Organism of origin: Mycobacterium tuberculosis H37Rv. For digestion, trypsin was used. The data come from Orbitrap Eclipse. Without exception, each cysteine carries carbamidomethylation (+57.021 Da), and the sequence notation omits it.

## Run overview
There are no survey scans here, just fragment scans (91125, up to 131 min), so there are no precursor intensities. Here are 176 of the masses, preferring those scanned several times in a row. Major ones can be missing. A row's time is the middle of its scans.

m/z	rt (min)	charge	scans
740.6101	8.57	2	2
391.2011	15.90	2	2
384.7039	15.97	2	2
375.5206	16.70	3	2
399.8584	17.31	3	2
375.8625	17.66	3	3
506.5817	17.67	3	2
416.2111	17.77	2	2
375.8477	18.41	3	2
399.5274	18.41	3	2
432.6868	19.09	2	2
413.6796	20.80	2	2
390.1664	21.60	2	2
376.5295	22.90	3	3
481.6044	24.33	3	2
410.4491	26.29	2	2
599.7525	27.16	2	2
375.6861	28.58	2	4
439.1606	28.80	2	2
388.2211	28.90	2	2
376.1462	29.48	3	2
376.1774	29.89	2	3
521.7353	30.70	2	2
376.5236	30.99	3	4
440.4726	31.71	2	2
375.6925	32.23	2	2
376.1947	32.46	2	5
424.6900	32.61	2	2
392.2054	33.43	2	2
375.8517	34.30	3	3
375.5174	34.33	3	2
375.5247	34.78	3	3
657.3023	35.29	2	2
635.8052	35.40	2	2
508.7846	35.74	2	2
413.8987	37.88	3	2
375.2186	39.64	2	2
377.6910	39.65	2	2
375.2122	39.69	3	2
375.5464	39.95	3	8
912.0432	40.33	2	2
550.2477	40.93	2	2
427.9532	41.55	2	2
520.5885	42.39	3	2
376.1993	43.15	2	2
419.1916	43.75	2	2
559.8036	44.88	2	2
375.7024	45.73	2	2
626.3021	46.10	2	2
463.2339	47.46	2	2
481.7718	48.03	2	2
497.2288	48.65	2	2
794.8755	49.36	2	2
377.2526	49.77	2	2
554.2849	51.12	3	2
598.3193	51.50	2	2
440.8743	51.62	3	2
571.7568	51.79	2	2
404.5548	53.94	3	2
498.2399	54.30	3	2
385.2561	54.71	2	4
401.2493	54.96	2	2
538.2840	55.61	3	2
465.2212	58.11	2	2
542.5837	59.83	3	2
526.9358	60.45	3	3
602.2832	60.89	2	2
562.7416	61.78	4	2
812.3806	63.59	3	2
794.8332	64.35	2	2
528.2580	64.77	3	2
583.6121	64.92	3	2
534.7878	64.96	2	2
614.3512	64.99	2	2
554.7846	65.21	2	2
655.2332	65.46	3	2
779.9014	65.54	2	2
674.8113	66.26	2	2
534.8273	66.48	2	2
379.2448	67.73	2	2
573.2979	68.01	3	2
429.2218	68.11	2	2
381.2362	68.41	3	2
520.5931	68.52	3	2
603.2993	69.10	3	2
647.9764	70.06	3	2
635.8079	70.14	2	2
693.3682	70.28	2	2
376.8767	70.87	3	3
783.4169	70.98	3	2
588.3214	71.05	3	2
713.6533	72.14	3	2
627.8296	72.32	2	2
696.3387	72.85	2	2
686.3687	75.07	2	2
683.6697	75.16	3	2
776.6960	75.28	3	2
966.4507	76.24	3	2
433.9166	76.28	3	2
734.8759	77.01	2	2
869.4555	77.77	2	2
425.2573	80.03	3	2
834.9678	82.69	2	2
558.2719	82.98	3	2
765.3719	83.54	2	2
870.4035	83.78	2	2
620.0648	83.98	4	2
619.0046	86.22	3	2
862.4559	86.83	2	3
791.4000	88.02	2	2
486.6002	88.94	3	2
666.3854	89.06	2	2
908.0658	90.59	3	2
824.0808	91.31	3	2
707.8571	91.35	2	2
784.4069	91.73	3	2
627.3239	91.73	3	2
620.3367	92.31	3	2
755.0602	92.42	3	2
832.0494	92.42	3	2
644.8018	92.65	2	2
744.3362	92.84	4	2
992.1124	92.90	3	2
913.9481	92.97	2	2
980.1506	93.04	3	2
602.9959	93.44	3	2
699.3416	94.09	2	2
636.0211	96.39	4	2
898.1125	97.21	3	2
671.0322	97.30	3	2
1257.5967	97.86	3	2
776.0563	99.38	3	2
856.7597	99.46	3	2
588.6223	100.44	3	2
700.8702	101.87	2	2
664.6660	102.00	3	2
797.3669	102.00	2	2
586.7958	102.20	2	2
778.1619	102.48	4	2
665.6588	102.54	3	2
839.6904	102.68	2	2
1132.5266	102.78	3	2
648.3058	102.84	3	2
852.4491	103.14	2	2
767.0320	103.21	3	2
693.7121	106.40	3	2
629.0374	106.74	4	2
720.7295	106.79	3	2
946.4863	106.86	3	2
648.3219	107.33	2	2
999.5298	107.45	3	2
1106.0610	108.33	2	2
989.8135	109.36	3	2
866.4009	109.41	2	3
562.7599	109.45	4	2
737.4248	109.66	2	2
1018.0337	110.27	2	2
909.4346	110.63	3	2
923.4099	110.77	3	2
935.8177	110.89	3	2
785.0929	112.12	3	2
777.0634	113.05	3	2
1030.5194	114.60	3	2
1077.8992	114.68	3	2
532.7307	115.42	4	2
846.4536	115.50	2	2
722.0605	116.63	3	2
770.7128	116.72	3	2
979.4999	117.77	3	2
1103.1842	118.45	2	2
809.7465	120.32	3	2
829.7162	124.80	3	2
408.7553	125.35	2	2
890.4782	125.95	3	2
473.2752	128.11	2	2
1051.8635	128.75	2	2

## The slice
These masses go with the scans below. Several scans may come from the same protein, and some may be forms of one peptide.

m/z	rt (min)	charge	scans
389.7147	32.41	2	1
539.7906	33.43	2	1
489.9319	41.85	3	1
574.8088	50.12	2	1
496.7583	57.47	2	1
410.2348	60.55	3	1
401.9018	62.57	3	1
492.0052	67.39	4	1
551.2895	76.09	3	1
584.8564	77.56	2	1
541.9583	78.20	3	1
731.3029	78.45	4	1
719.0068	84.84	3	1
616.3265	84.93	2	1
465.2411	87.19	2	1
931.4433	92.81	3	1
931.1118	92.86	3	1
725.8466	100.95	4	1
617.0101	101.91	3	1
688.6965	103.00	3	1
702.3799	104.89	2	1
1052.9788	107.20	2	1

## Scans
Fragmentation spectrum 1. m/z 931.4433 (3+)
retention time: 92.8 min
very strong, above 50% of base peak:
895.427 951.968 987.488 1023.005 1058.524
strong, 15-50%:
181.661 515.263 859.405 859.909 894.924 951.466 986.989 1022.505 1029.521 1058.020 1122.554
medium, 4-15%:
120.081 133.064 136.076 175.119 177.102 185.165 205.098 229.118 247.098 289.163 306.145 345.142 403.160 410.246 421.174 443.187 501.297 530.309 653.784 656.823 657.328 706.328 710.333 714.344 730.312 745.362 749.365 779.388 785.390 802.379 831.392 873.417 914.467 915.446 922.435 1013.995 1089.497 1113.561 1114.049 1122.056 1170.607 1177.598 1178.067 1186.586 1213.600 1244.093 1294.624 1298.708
Candidate: GFTDQQAAAIAGYAN(deam)PADNPFRPEGGR
Conf.: uncertain, 45%
Runners-up: GFTDQQAAAIAGYANPADN(deam)PFRPEGGR [outside chance, 35%]
Protein: Transcriptional regulatory protein (Rv2017, O53463), if the peptide is right
Annotated peaks (best match): 175.119 y(1) +R | 289.163 y(3) +GG | 515.263 y(5) +PE | 1029.521 y(9) | 656.823 y(12)^2+ +PAD | 714.344 y(13)^2+ +N(deam) | 831.392 y(15)^2+ +YA | 859.909 y(16)^2+ +G | 895.427 y(17)^2+ +A | 951.968 y(18)^2+ +I | 987.488 y(19)^2+ +A | 1023.005 y(20)^2+ +A | 1058.524 y(21)^2+ +A | 1122.554 y(22)^2+ +Q | 1186.586 y(23)^2+ +Q | 1244.093 y(24)^2+ +D | 205.098 b(2) +GF | 306.145 b(3) +T | 421.174 b(4) +D | 1294.624 b(13) | 1013.995 y(20)-H2O^2+ | 1114.049 y(22)-NH3^2+ | 1177.598 y(23)-H2O^2+ | 1178.067 y(23)-NH3^2+ | 403.160 b(4)-H2O | 730.312 b(7)-H2O | 1113.561 b(12)-H2O | 177.102 a(2) | 345.142 internal TDQ | 120.081 imm F | 136.076 imm Y

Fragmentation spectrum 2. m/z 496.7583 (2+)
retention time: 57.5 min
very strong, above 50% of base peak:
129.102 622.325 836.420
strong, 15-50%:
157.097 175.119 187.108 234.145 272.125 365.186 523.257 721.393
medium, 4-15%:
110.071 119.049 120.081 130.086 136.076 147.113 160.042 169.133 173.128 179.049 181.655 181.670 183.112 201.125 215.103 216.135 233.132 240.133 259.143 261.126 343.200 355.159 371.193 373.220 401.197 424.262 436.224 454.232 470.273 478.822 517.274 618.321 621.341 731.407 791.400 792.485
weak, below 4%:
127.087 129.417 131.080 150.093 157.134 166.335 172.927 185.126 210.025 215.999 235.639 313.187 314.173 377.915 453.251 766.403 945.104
Candidate: GVDVVSAMSK
Conf.: secure, 99%
Runners-up: none
Protein: Conserved protein (Rv3210c, O05856)
Annotated peaks: 147.113 y(1) +K | 234.145 y(2) +S | 365.186 y(3) +M | 436.224 y(4) +A | 523.257 y(5) +S | 622.325 y(6) +V | 721.393 y(7) +V | 836.420 y(8) +D | 157.097 b(2) +GV | 272.125 b(3) +D | 371.193 b(4) +V | 130.086 y(1)-NH3 | 216.135 y(2)-H2O | 129.102 a(2) | 343.200 a(4) | 187.108 internal VS | 215.103 internal VD | 314.173 internal VDV

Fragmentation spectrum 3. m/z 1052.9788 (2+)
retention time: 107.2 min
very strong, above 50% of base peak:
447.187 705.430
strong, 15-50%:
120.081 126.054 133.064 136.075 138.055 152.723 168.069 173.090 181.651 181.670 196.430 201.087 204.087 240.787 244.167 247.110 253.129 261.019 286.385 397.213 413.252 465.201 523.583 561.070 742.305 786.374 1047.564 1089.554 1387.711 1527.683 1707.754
Candidate: AEYTLPDLDWDYGALEPH
Conf.: probable, 90%
Runners-up: none
Protein: Superoxide dismutase [Fe] (sodB, P9WGE7)
Annotated peaks: 253.129 y(2) +PH | 786.374 y(7) | 1527.683 y(13) | 201.087 b(2) +AE | 465.201 b(4) +YT | 447.187 b(4)-H2O | 173.090 a(2) | 742.305 internal PDLDWD | 136.075 imm Y

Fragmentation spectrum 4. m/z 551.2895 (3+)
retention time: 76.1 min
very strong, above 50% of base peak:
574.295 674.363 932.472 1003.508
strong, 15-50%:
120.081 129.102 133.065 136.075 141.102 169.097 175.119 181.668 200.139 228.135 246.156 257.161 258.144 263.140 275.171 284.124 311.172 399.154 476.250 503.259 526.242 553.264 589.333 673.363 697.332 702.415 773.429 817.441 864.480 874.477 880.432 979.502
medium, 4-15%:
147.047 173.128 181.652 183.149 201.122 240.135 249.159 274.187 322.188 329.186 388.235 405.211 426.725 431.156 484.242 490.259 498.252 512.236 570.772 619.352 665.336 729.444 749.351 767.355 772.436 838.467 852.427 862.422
Candidate: GW(diox)LHPGSIVVADNVR
Conf.: probable, 85%
Runners-up: none
Protein: Probable O-methyltransferase Rv1703c (Rv1703c, L0TAD5)
Annotated peaks: 175.119 y(1) +R | 274.187 y(2) +V | 388.235 y(3) +N | 503.259 y(4) +D | 574.295 y(5) +A | 673.363 y(6) +V | 772.436 y(7) +V | 526.242 b(4) | 767.355 b(7) +PGS | 880.432 b(8) +I | 979.502 b(9) +V | 490.259 b(9)^2+ | 257.161 y(2)-NH3 | 862.422 b(8)-H2O | 240.135 internal GSI-H2O | 258.144 internal GSI

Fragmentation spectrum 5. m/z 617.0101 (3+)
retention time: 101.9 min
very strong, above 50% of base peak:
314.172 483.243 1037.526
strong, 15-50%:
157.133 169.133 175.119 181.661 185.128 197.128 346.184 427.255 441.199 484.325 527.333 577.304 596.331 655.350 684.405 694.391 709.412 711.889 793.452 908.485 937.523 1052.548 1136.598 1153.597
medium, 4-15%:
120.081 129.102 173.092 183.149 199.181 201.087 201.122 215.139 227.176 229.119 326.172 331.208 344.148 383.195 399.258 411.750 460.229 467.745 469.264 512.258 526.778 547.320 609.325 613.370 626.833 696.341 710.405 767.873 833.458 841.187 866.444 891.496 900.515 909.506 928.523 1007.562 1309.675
Candidate: LAEILGVTDDLLIHGNR
Conf.: secure, 99%
Runners-up: none
Protein: Transcriptional regulatory protein (Rv2017, O53463)
Annotated peaks: 175.119 y(1) +R | 346.184 y(3) +GN | 483.243 y(4) +H | 596.331 y(5) +I | 709.412 y(6) +L | 411.750 y(7)^2+ +L | 937.523 y(8) +D | 469.264 y(8)^2+ | 1052.548 y(9) +D | 526.778 y(9)^2+ | 1153.597 y(10) +T | 577.304 y(10)^2+ | 626.833 y(11)^2+ +V | 1309.675 y(12) +G | 655.350 y(12)^2+ | 711.889 y(13)^2+ +L | 185.128 b(2) +LA | 314.172 b(3) +E | 427.255 b(4) +I | 157.133 a(2) | 399.258 a(4) | 173.092 internal AE-CO | 199.181 internal IL-CO | 201.087 internal AE | 201.122 internal VT | 227.176 internal IL | 229.119 internal DL | 344.148 internal DDL

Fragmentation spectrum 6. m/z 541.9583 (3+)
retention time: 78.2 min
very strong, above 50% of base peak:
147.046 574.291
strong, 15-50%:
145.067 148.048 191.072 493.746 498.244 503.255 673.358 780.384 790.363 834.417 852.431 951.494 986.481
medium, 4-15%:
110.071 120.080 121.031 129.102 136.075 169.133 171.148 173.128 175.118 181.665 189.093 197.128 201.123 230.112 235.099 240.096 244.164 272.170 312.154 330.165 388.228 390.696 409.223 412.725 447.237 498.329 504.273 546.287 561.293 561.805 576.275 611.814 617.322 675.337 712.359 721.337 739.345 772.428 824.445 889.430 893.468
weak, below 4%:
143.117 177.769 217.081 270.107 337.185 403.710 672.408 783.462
Compared with scan 4, the neutral mass is about 27.99 Da lighter. Shared peaks include scan 4's y(1), y(3), y(4), y(5), y(6) and y(7). Shifted by that mass: that scan's b(4) to 498.244, b(7) to 739.345, b(8) to 852.431, b(9) to 951.494.
Candidate: GW(kyn)LHPGSIVVADNVR
Conf.: probable, 85%
Runners-up: none
Protein: Probable O-methyltransferase Rv1703c (Rv1703c, L0TAD5)
Annotated peaks: 175.118 y(1) +R | 388.228 y(3) +NV | 503.255 y(4) +D | 574.291 y(5) +A | 673.358 y(6) +V | 337.185 y(6)^2+ | 772.428 y(7) +V | 498.244 b(4) | 739.345 b(7) +PGS | 852.431 b(8) +I | 951.494 b(9) +V | 721.337 b(7)-H2O | 834.417 b(8)-H2O | 110.071 imm H

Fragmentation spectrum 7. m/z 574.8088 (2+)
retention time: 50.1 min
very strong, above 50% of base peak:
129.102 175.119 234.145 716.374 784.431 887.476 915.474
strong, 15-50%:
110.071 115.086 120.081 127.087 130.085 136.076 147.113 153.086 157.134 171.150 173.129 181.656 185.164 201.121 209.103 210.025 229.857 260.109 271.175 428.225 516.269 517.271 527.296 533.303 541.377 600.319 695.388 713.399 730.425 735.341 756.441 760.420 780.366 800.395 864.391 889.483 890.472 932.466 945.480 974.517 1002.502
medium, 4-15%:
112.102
Relative to scan 2, this peptide measures about 156.10 Da heavier. Recurring here: that scan's y(1) and y(2). Shifted by that mass: scan 2's b(3) to 428.225 (b(4) here), b(4) to 527.296 (b(5) here).
Candidate: RGVDVVSAMSK
Conf.: secure, 99%
Runners-up: none
Protein: Conserved protein (Rv3210c, O05856)
Annotated peaks: 147.113 y(1) +K | 234.145 y(2) +S | 428.225 b(4) | 527.296 b(5) +V | 713.399 b(7) +VS | 784.431 b(8) +A | 915.474 b(9) +M | 1002.502 b(10) +S | 129.102 y(1)-H2O | 130.085 y(1)-NH3 | 695.388 b(7)-H2O | 756.441 a(8) | 887.476 a(9)

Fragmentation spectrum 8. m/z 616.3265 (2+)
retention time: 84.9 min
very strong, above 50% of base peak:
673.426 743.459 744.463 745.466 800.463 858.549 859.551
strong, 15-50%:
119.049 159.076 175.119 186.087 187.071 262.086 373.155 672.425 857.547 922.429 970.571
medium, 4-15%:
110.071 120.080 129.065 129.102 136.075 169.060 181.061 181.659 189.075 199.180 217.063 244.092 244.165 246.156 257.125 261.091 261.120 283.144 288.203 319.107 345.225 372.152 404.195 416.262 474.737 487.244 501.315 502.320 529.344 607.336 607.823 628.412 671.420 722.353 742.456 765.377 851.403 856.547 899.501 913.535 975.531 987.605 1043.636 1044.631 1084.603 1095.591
Candidate: M(ox)NGLGDVLAVAR
Conf.: secure, 99%
Runners-up: none
Protein: Transcriptional regulatory protein (Rv2017, O53463)
Annotated peaks: 175.119 y(1) +R | 246.156 y(2) +A | 345.225 y(3) +V | 416.262 y(4) +A | 529.344 y(5) +L | 628.412 y(6) +V | 800.463 y(8) +GD | 913.535 y(9) +L | 970.571 y(10) +G | 1084.603 y(11) +N | 262.086 b(2) +M(ox)N | 319.107 b(3) +G | 607.823 p-NH3^2+

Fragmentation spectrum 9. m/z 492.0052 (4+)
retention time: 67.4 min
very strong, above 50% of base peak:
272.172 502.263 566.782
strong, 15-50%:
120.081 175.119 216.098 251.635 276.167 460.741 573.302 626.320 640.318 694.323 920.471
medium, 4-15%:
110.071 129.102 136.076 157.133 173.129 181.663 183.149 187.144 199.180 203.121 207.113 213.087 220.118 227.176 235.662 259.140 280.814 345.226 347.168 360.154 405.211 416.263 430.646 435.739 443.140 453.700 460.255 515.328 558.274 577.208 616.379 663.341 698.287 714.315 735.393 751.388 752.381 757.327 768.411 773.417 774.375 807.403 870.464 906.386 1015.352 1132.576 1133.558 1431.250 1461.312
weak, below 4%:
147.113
Candidate: LLAHYHANPDFIAPETR
Conf.: secure, 99%
Runners-up: none
Protein: Methionine--tRNA ligase (metG, P9WFU5)
Annotated peaks: 175.119 y(1) +R | 276.167 y(2) +T | 405.211 y(3) +E | 502.263 y(4) +P | 251.635 y(4)^2+ | 573.302 y(5) +A | 227.176 b(2) +LL | 735.393 b(6) | 920.471 b(8) +AN | 460.741 b(8)^2+ | 566.782 b(10)^2+ +PD | 640.318 b(11)^2+ +F | 259.140 y(2)-NH3 | 558.274 b(10)-NH3^2+ | 199.180 a(2) | 213.087 internal PD | 360.154 internal PDF | 110.071 imm H | 120.081 imm F | 136.076 imm Y

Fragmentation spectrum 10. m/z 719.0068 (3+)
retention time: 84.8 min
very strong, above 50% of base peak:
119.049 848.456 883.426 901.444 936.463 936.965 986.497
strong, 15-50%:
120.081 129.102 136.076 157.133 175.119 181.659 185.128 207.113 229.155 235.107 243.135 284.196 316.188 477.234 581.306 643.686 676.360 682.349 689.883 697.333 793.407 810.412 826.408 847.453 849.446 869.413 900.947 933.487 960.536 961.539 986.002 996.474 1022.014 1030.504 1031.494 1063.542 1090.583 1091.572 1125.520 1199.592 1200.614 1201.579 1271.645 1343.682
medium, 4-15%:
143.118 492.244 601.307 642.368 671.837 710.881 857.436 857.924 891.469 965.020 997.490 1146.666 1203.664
Candidate: DRPGDGVLGEEFGGSTTFTGR
Conf.: probable, 90%
Runners-up: none
Protein: Histidinol-phosphatase (hisN, P95189)
Annotated peaks: 175.119 y(1) +R | 581.306 y(5) | 682.349 y(6) +T | 826.408 y(8) +GS | 883.426 y(9) +G | 1030.504 y(10) +F | 697.333 b(7) | 810.412 b(8) +L | 996.474 b(10) +GE | 1125.520 b(11) +E | 120.081 imm F

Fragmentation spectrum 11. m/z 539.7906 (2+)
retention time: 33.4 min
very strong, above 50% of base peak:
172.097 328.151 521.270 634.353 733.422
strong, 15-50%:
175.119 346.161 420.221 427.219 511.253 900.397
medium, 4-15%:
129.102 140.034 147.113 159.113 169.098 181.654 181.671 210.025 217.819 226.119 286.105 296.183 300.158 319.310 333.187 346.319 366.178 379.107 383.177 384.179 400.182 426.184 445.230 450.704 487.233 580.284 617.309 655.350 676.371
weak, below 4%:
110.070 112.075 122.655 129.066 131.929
Candidate: unassigned

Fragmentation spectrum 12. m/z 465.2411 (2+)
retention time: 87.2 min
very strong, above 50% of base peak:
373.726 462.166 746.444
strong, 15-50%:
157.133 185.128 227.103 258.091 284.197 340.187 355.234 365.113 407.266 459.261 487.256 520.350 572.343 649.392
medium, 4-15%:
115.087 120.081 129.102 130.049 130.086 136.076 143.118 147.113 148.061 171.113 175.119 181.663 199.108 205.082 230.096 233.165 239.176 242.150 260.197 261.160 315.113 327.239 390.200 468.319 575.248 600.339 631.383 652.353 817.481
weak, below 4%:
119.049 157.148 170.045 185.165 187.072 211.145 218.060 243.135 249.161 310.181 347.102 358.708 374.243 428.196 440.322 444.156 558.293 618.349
Candidate: GLIALPCGE
Conf.: secure, 99%
Runners-up: none
Protein: 5-formyltetrahydrofolate cyclo-ligase (Rv0992c, O05575)
Annotated peaks: 148.061 y(1) +E | 205.082 y(2) +G | 365.113 y(3) +C | 462.166 y(4) +P | 575.248 y(5) +L | 171.113 b(2) +GL | 284.197 b(3) +I | 355.234 b(4) +A | 468.319 b(5) +L | 130.049 y(1)-H2O | 187.072 y(2)-H2O | 347.102 y(3)-H2O | 444.156 y(4)-H2O | 143.118 a(2) | 327.239 a(4) | 440.322 a(5)

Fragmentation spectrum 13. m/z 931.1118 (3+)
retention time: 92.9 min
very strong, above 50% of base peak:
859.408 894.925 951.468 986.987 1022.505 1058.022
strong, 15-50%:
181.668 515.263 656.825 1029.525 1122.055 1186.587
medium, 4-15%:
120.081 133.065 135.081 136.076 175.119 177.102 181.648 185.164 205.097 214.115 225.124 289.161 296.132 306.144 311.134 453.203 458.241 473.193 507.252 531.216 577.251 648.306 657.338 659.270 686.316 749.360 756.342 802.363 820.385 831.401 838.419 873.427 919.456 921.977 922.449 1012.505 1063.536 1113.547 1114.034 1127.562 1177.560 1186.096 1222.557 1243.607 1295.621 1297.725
Candidate: GFTDQQAAAIAGYANPADNPFRPEGGR
Conf.: secure, 99%
Runners-up: none
Protein: Transcriptional regulatory protein (Rv2017, O53463)
Annotated peaks: 175.119 y(1) +R | 289.161 y(3) +GG | 515.263 y(5) +PE | 458.241 y(8)^2+ +PFR | 1029.525 y(9) +N | 656.825 y(12)^2+ +PAD | 749.360 y(14)^2+ +AN | 859.408 y(16)^2+ +GY | 894.925 y(17)^2+ +A | 951.468 y(18)^2+ +I | 986.987 y(19)^2+ +A | 1022.505 y(20)^2+ +A | 1058.022 y(21)^2+ +A | 1122.055 y(22)^2+ +Q | 1243.607 y(24)^2+ +DQ | 205.097 b(2) +GF | 306.144 b(3) +T | 1012.505 y(9)-NH3 | 1295.621 y(12)-NH3 | 648.306 y(12)-NH3^2+ | 1177.560 y(23)-NH3^2+ | 531.216 b(5)-H2O | 177.102 a(2) | 120.081 imm F | 136.076 imm Y

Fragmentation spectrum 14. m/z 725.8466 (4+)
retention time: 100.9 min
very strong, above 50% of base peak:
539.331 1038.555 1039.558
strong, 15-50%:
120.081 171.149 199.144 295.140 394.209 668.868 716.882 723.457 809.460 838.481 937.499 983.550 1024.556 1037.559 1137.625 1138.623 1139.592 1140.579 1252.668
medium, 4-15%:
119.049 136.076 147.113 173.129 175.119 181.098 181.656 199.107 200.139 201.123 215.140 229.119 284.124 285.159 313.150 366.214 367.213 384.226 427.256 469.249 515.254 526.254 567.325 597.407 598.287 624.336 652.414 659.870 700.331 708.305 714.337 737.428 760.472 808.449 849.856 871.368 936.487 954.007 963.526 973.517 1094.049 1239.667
Candidate: unassigned
Several fragments fit a peptide of similar m/z: VVLDWDALPPVAR (2+, m/z 725.91): 175.119 y(1) | 199.144 b(2) | 427.256 b(4) | 539.331 y(5) | 652.414 y(6) | 838.481 y(8) | 1024.556 y(9) | 1139.592 y(10) | 1252.668 y(11)

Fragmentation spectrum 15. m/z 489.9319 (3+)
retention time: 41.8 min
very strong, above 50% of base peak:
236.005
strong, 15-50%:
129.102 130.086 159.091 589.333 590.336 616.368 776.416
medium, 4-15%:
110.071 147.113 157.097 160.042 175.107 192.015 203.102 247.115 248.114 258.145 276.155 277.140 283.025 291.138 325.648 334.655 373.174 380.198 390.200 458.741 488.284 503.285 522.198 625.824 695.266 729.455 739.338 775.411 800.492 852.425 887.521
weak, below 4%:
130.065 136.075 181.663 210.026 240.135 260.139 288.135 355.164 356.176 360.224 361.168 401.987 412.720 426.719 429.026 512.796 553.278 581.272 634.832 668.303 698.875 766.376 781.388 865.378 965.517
Candidate: AKEDHSAILLNEK
Conf.: secure, 99%
Runners-up: none
Protein: Superoxide dismutase [Fe] (sodB, P9WGE7)
Annotated peaks: 147.113 y(1) +K | 276.155 y(2) +E | 390.200 y(3) +N | 503.285 y(4) +L | 616.368 y(5) +L | 729.455 y(6) +I | 800.492 y(7) +A | 887.521 y(8) +S | 512.796 y(9)^2+ +H | 634.832 y(11)^2+ +ED | 698.875 y(12)^2+ +K | 581.272 b(5) | 291.138 b(5)^2+ | 668.303 b(6) +S | 334.655 b(6)^2+ | 739.338 b(7) +A | 852.425 b(8) +I | 426.719 b(8)^2+ | 965.517 b(9) +L | 129.102 y(1)-H2O | 130.086 y(1)-NH3 | 258.145 y(2)-H2O | 373.174 y(3)-NH3 | 625.824 y(11)-H2O^2+ | 325.648 b(6)-H2O^2+ | 361.168 b(7)-H2O^2+ | 553.278 a(5) | 110.071 imm H
Probable second peptide in the scan: TTWTGAGGVK (2+, m/z 489.26): 203.102 b(2) | 360.224 y(4) | 488.284 y(6) | 589.333 y(7) | 775.411 y(8)

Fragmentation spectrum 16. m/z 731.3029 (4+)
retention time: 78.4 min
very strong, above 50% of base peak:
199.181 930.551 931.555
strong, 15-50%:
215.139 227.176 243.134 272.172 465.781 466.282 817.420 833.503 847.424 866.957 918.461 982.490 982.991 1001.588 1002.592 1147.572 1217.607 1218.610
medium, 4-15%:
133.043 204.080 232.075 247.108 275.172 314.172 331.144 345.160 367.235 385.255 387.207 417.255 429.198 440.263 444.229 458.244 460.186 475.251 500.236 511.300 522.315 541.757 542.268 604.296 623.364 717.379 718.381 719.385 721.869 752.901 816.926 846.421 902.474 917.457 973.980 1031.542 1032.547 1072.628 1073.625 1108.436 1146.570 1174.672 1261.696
Candidate: no reliable match
Several fragments fit a peptide of similar m/z: IICAVEENSTAAPPLTHIPR (3+, m/z 730.39): 227.176 b(2) | 272.172 y(2) | 385.255 y(3) | 387.207 b(3) | 458.244 b(4) | 522.315 y(4) | 623.364 y(5) | 833.503 y(7) | 930.551 y(8) | 1001.588 y(9) | 1072.628 y(10)

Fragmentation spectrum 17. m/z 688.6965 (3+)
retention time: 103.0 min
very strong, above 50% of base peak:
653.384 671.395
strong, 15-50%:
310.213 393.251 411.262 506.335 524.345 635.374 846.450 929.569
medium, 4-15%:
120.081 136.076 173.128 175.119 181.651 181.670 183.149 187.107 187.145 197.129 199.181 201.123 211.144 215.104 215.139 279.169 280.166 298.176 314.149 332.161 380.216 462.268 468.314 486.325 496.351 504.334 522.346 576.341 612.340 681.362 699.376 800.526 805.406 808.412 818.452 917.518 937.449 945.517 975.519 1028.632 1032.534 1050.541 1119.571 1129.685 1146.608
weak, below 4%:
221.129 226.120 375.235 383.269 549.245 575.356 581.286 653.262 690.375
Candidate: RNEVISFVSGGLDDLSISR
Conf.: secure, 99%
Runners-up: none
Protein: Methionine--tRNA ligase (metG, P9WFU5)
Annotated peaks: 175.119 y(1) +R | 375.235 y(3) +IS | 462.268 y(4) +S | 575.356 y(5) +L | 690.375 y(6) +D | 805.406 y(7) +D | 975.519 y(9) +GL | 1119.571 y(11) +SG | 612.340 b(5) | 699.376 b(6) +S | 846.450 b(7) +F | 945.517 b(8) +V | 1032.534 b(9) +S | 1146.608 b(11) +GG | 279.169 y(5)-H2O^2+ | 681.362 b(6)-H2O | 818.452 a(7) | 917.518 a(8) | 120.081 imm F
Probable second peptide in the scan: FTTVETAVLAVVK (2+, m/z 689.40): 800.526 y(8) | 929.569 y(9) | 1028.632 y(10) | 1129.685 y(11)

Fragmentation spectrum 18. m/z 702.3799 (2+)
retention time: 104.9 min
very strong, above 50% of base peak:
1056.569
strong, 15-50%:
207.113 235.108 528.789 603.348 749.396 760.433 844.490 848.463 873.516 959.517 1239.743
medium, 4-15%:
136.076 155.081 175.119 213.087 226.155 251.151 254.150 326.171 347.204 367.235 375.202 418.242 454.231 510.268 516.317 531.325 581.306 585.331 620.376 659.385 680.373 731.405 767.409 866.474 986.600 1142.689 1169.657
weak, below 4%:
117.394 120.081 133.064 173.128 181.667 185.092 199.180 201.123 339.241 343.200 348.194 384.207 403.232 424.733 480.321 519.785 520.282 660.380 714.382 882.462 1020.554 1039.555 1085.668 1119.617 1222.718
Candidate: AYLPDLQSILDR
Conf.: secure, 99%
Runners-up: none
Protein: Probable O-methyltransferase Rv1703c (Rv1703c, L0TAD5)
Annotated peaks: 175.119 y(1) +R | 403.232 y(3) +LD | 516.317 y(4) +I | 603.348 y(5) +S | 731.405 y(6) +Q | 844.490 y(7) +L | 959.517 y(8) +D | 1056.569 y(9) +P | 528.789 y(9)^2+ | 1169.657 y(10) +L | 585.331 y(10)^2+ | 235.108 b(2) +AY | 348.194 b(3) +L | 714.382 y(6)-NH3 | 1039.555 y(9)-NH3 | 519.785 y(9)-H2O^2+ | 207.113 a(2) | 173.128 internal SI-CO | 185.092 internal PD-CO | 201.123 internal SI | 213.087 internal PD | 326.171 internal LPD | 454.231 internal PDLQ | 136.076 imm Y | 520.282 y(9)-H2O^2+ isotope
Probable second peptide in the scan: HLTSAAVSVPGVLLTQIAATR (3+, m/z 702.41): 251.151 b(2) | 347.204 y(3) | 418.242 y(4) | 510.268 b(5) | 531.325 y(5) | 581.306 b(6) | 659.385 y(6) | 680.373 b(7) | 760.433 y(7) | 767.409 b(8) | 866.474 b(9) | 873.516 y(8) | 986.600 y(9) | 1020.554 b(11) | 1085.668 y(10) | 1119.617 b(12) | 1142.689 y(11) | 1239.743 y(12)

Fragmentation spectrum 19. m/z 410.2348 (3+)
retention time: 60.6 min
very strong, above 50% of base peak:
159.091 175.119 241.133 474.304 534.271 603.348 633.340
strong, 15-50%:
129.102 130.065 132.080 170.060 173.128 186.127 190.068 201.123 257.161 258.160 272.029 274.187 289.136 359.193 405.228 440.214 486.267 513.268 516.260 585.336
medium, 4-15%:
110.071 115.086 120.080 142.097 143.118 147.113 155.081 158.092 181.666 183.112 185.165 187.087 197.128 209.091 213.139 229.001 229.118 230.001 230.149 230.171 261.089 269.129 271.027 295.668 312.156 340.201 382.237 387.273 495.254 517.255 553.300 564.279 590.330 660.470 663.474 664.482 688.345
Candidate: TKEPGIESIVR
Conf.: secure, 99%
Runners-up: none
Protein: Transcriptional regulatory protein (Rv2017, O53463)
Annotated peaks: 175.119 y(1) +R | 274.187 y(2) +V | 387.273 y(3) +I | 474.304 y(4) +S | 603.348 y(5) +E | 230.149 b(2) +TK | 359.193 b(3) +E | 513.268 b(5) +PG | 158.092 y(1)-NH3 | 257.161 y(2)-NH3 | 585.336 y(5)-H2O | 495.254 b(5)-H2O

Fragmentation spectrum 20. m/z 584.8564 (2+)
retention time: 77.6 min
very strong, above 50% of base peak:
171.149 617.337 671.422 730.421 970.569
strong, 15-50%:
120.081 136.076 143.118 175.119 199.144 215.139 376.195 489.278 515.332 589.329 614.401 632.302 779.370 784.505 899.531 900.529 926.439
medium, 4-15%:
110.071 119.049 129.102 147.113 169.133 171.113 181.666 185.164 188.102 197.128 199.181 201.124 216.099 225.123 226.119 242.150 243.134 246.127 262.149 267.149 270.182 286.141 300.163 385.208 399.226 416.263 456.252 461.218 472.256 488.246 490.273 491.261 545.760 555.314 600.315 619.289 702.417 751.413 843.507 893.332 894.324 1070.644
Candidate: VVADLGVVAVAR
Conf.: secure, 99%
Runners-up: none
Protein: Conserved protein (Rv2052c, O53494)
Annotated peaks: 175.119 y(1) +R | 416.263 y(4) +AVA | 515.332 y(5) +V | 614.401 y(6) +V | 671.422 y(7) +G | 784.505 y(8) +L | 899.531 y(9) +D | 970.569 y(10) +A | 199.144 b(2) +VV | 270.182 b(3) +A | 385.208 b(4) +D | 555.314 b(6) +LG | 171.149 a(2) | 242.150 internal AVA | 286.141 internal VAD | 399.226 internal VADL
Probable second peptide in the scan: ELFFGSPESR (2+, m/z 584.79): 243.134 b(2) | 262.149 y(2) | 488.246 y(4) | 632.302 y(6) | 779.370 y(7) | 926.439 y(8)

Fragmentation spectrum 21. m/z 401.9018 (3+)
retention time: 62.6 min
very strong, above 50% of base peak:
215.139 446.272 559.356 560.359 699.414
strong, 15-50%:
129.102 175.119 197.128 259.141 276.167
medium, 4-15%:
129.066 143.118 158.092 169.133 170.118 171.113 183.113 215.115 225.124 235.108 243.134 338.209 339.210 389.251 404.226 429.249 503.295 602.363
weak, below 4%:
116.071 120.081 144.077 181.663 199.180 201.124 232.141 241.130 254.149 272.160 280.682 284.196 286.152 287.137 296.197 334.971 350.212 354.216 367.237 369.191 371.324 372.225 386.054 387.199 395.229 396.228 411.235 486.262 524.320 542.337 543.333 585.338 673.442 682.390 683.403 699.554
Candidate: unassigned

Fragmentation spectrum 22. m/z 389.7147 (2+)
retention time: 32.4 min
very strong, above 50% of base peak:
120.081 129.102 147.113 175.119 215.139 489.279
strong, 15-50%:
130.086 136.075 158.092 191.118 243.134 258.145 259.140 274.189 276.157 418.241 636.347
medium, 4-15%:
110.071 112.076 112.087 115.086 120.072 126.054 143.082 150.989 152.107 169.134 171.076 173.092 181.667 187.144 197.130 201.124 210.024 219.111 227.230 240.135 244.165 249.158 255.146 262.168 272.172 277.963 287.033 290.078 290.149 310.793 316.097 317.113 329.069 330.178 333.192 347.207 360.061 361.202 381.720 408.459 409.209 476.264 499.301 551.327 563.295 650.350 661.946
Candidate: AAFAAATR
Conf.: secure, 99%
Runners-up: none
Protein: Conserved protein (Rv2052c, O53494)
Annotated peaks: 175.119 y(1) +R | 347.207 y(3) +AT | 418.241 y(4) +A | 489.279 y(5) +A | 636.347 y(6) +F | 143.082 b(2) +AA | 290.149 b(3) +F | 158.092 y(1)-NH3 | 259.140 y(2)-NH3 | 330.178 y(3)-NH3 | 115.086 a(2) | 112.087 imm R-NH3 | 120.081 imm F

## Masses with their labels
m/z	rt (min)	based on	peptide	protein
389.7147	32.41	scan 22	AAFAAATR	Conserved protein (O53494)
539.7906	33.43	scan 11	unknown	-
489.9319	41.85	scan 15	AKEDHSAILLNEK	sodB
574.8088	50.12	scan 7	RGVDVVSAMSK	Conserved protein (O05856)
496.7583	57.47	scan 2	GVDVVSAMSK	Conserved protein (O05856)
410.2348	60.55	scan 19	TKEPGIESIVR	Transcriptional regulatory protein (O53463)
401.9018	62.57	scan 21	unknown	-
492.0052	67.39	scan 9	LLAHYHANPDFIAPETR	metG
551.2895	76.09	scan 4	GW(diox)LHPGSIVVADNVR	Rv1703c
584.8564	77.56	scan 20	VVADLGVVAVAR	Conserved protein (O53494)
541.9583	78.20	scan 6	GW(kyn)LHPGSIVVADNVR	Rv1703c
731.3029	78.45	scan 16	unknown	-
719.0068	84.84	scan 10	DRPGDGVLGEEFGGSTTFTGR	hisN
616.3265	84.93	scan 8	M(ox)NGLGDVLAVAR	Transcriptional regulatory protein (O53463)
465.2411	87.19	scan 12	GLIALPCGE	5-formyltetrahydrofolate cyclo-ligase (O05575)
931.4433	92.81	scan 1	GFTDQQAAAIAGYAN(deam)PADNPFRPEGGR (only a guess)	Transcriptional regulatory protein (O53463), if the peptide is right
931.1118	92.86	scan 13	GFTDQQAAAIAGYANPADNPFRPEGGR	Transcriptional regulatory protein (O53463)
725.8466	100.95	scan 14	unknown	-
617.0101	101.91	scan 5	LAEILGVTDDLLIHGNR	Transcriptional regulatory protein (O53463)
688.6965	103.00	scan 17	RNEVISFVSGGLDDLSISR	metG
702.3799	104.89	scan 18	AYLPDLQSILDR	Rv1703c
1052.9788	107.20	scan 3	AEYTLPDLDWDYGALEPH	sodB

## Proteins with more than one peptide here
- Scans 2 and 7: 2 peptides of Conserved protein (Rv3210c, O05856). These scans cover residues 80-90 of its 231 residues.
- Scans 3 and 15: 2 peptides of Superoxide dismutase [Fe] (sodB, P9WGE7). These scans cover residues 2-19 and 52-64 of its 207 residues.
- Scans 4, 6 and 18: 2 peptides of Probable O-methyltransferase Rv1703c (Rv1703c, L0TAD5). These scans cover residues 162-188 of its 233 residues.
- Scans 5, 8, 13 and 19: 4 peptides of Transcriptional regulatory protein (Rv2017, O53463). These scans cover residues 1-12, 51-67, 289-299 and 316-342 of its 346 residues. Scan 1 may belong here too.
- Scans 9 and 17: 2 peptides of Methionine--tRNA ligase (metG, P9WFU5). These scans cover residues 173-208 of its 519 residues.
- Scans 20 and 22: 2 peptides of Conserved protein (Rv2052c, O53494). These scans cover residues 335-346 and 448-455 of its 534 residues.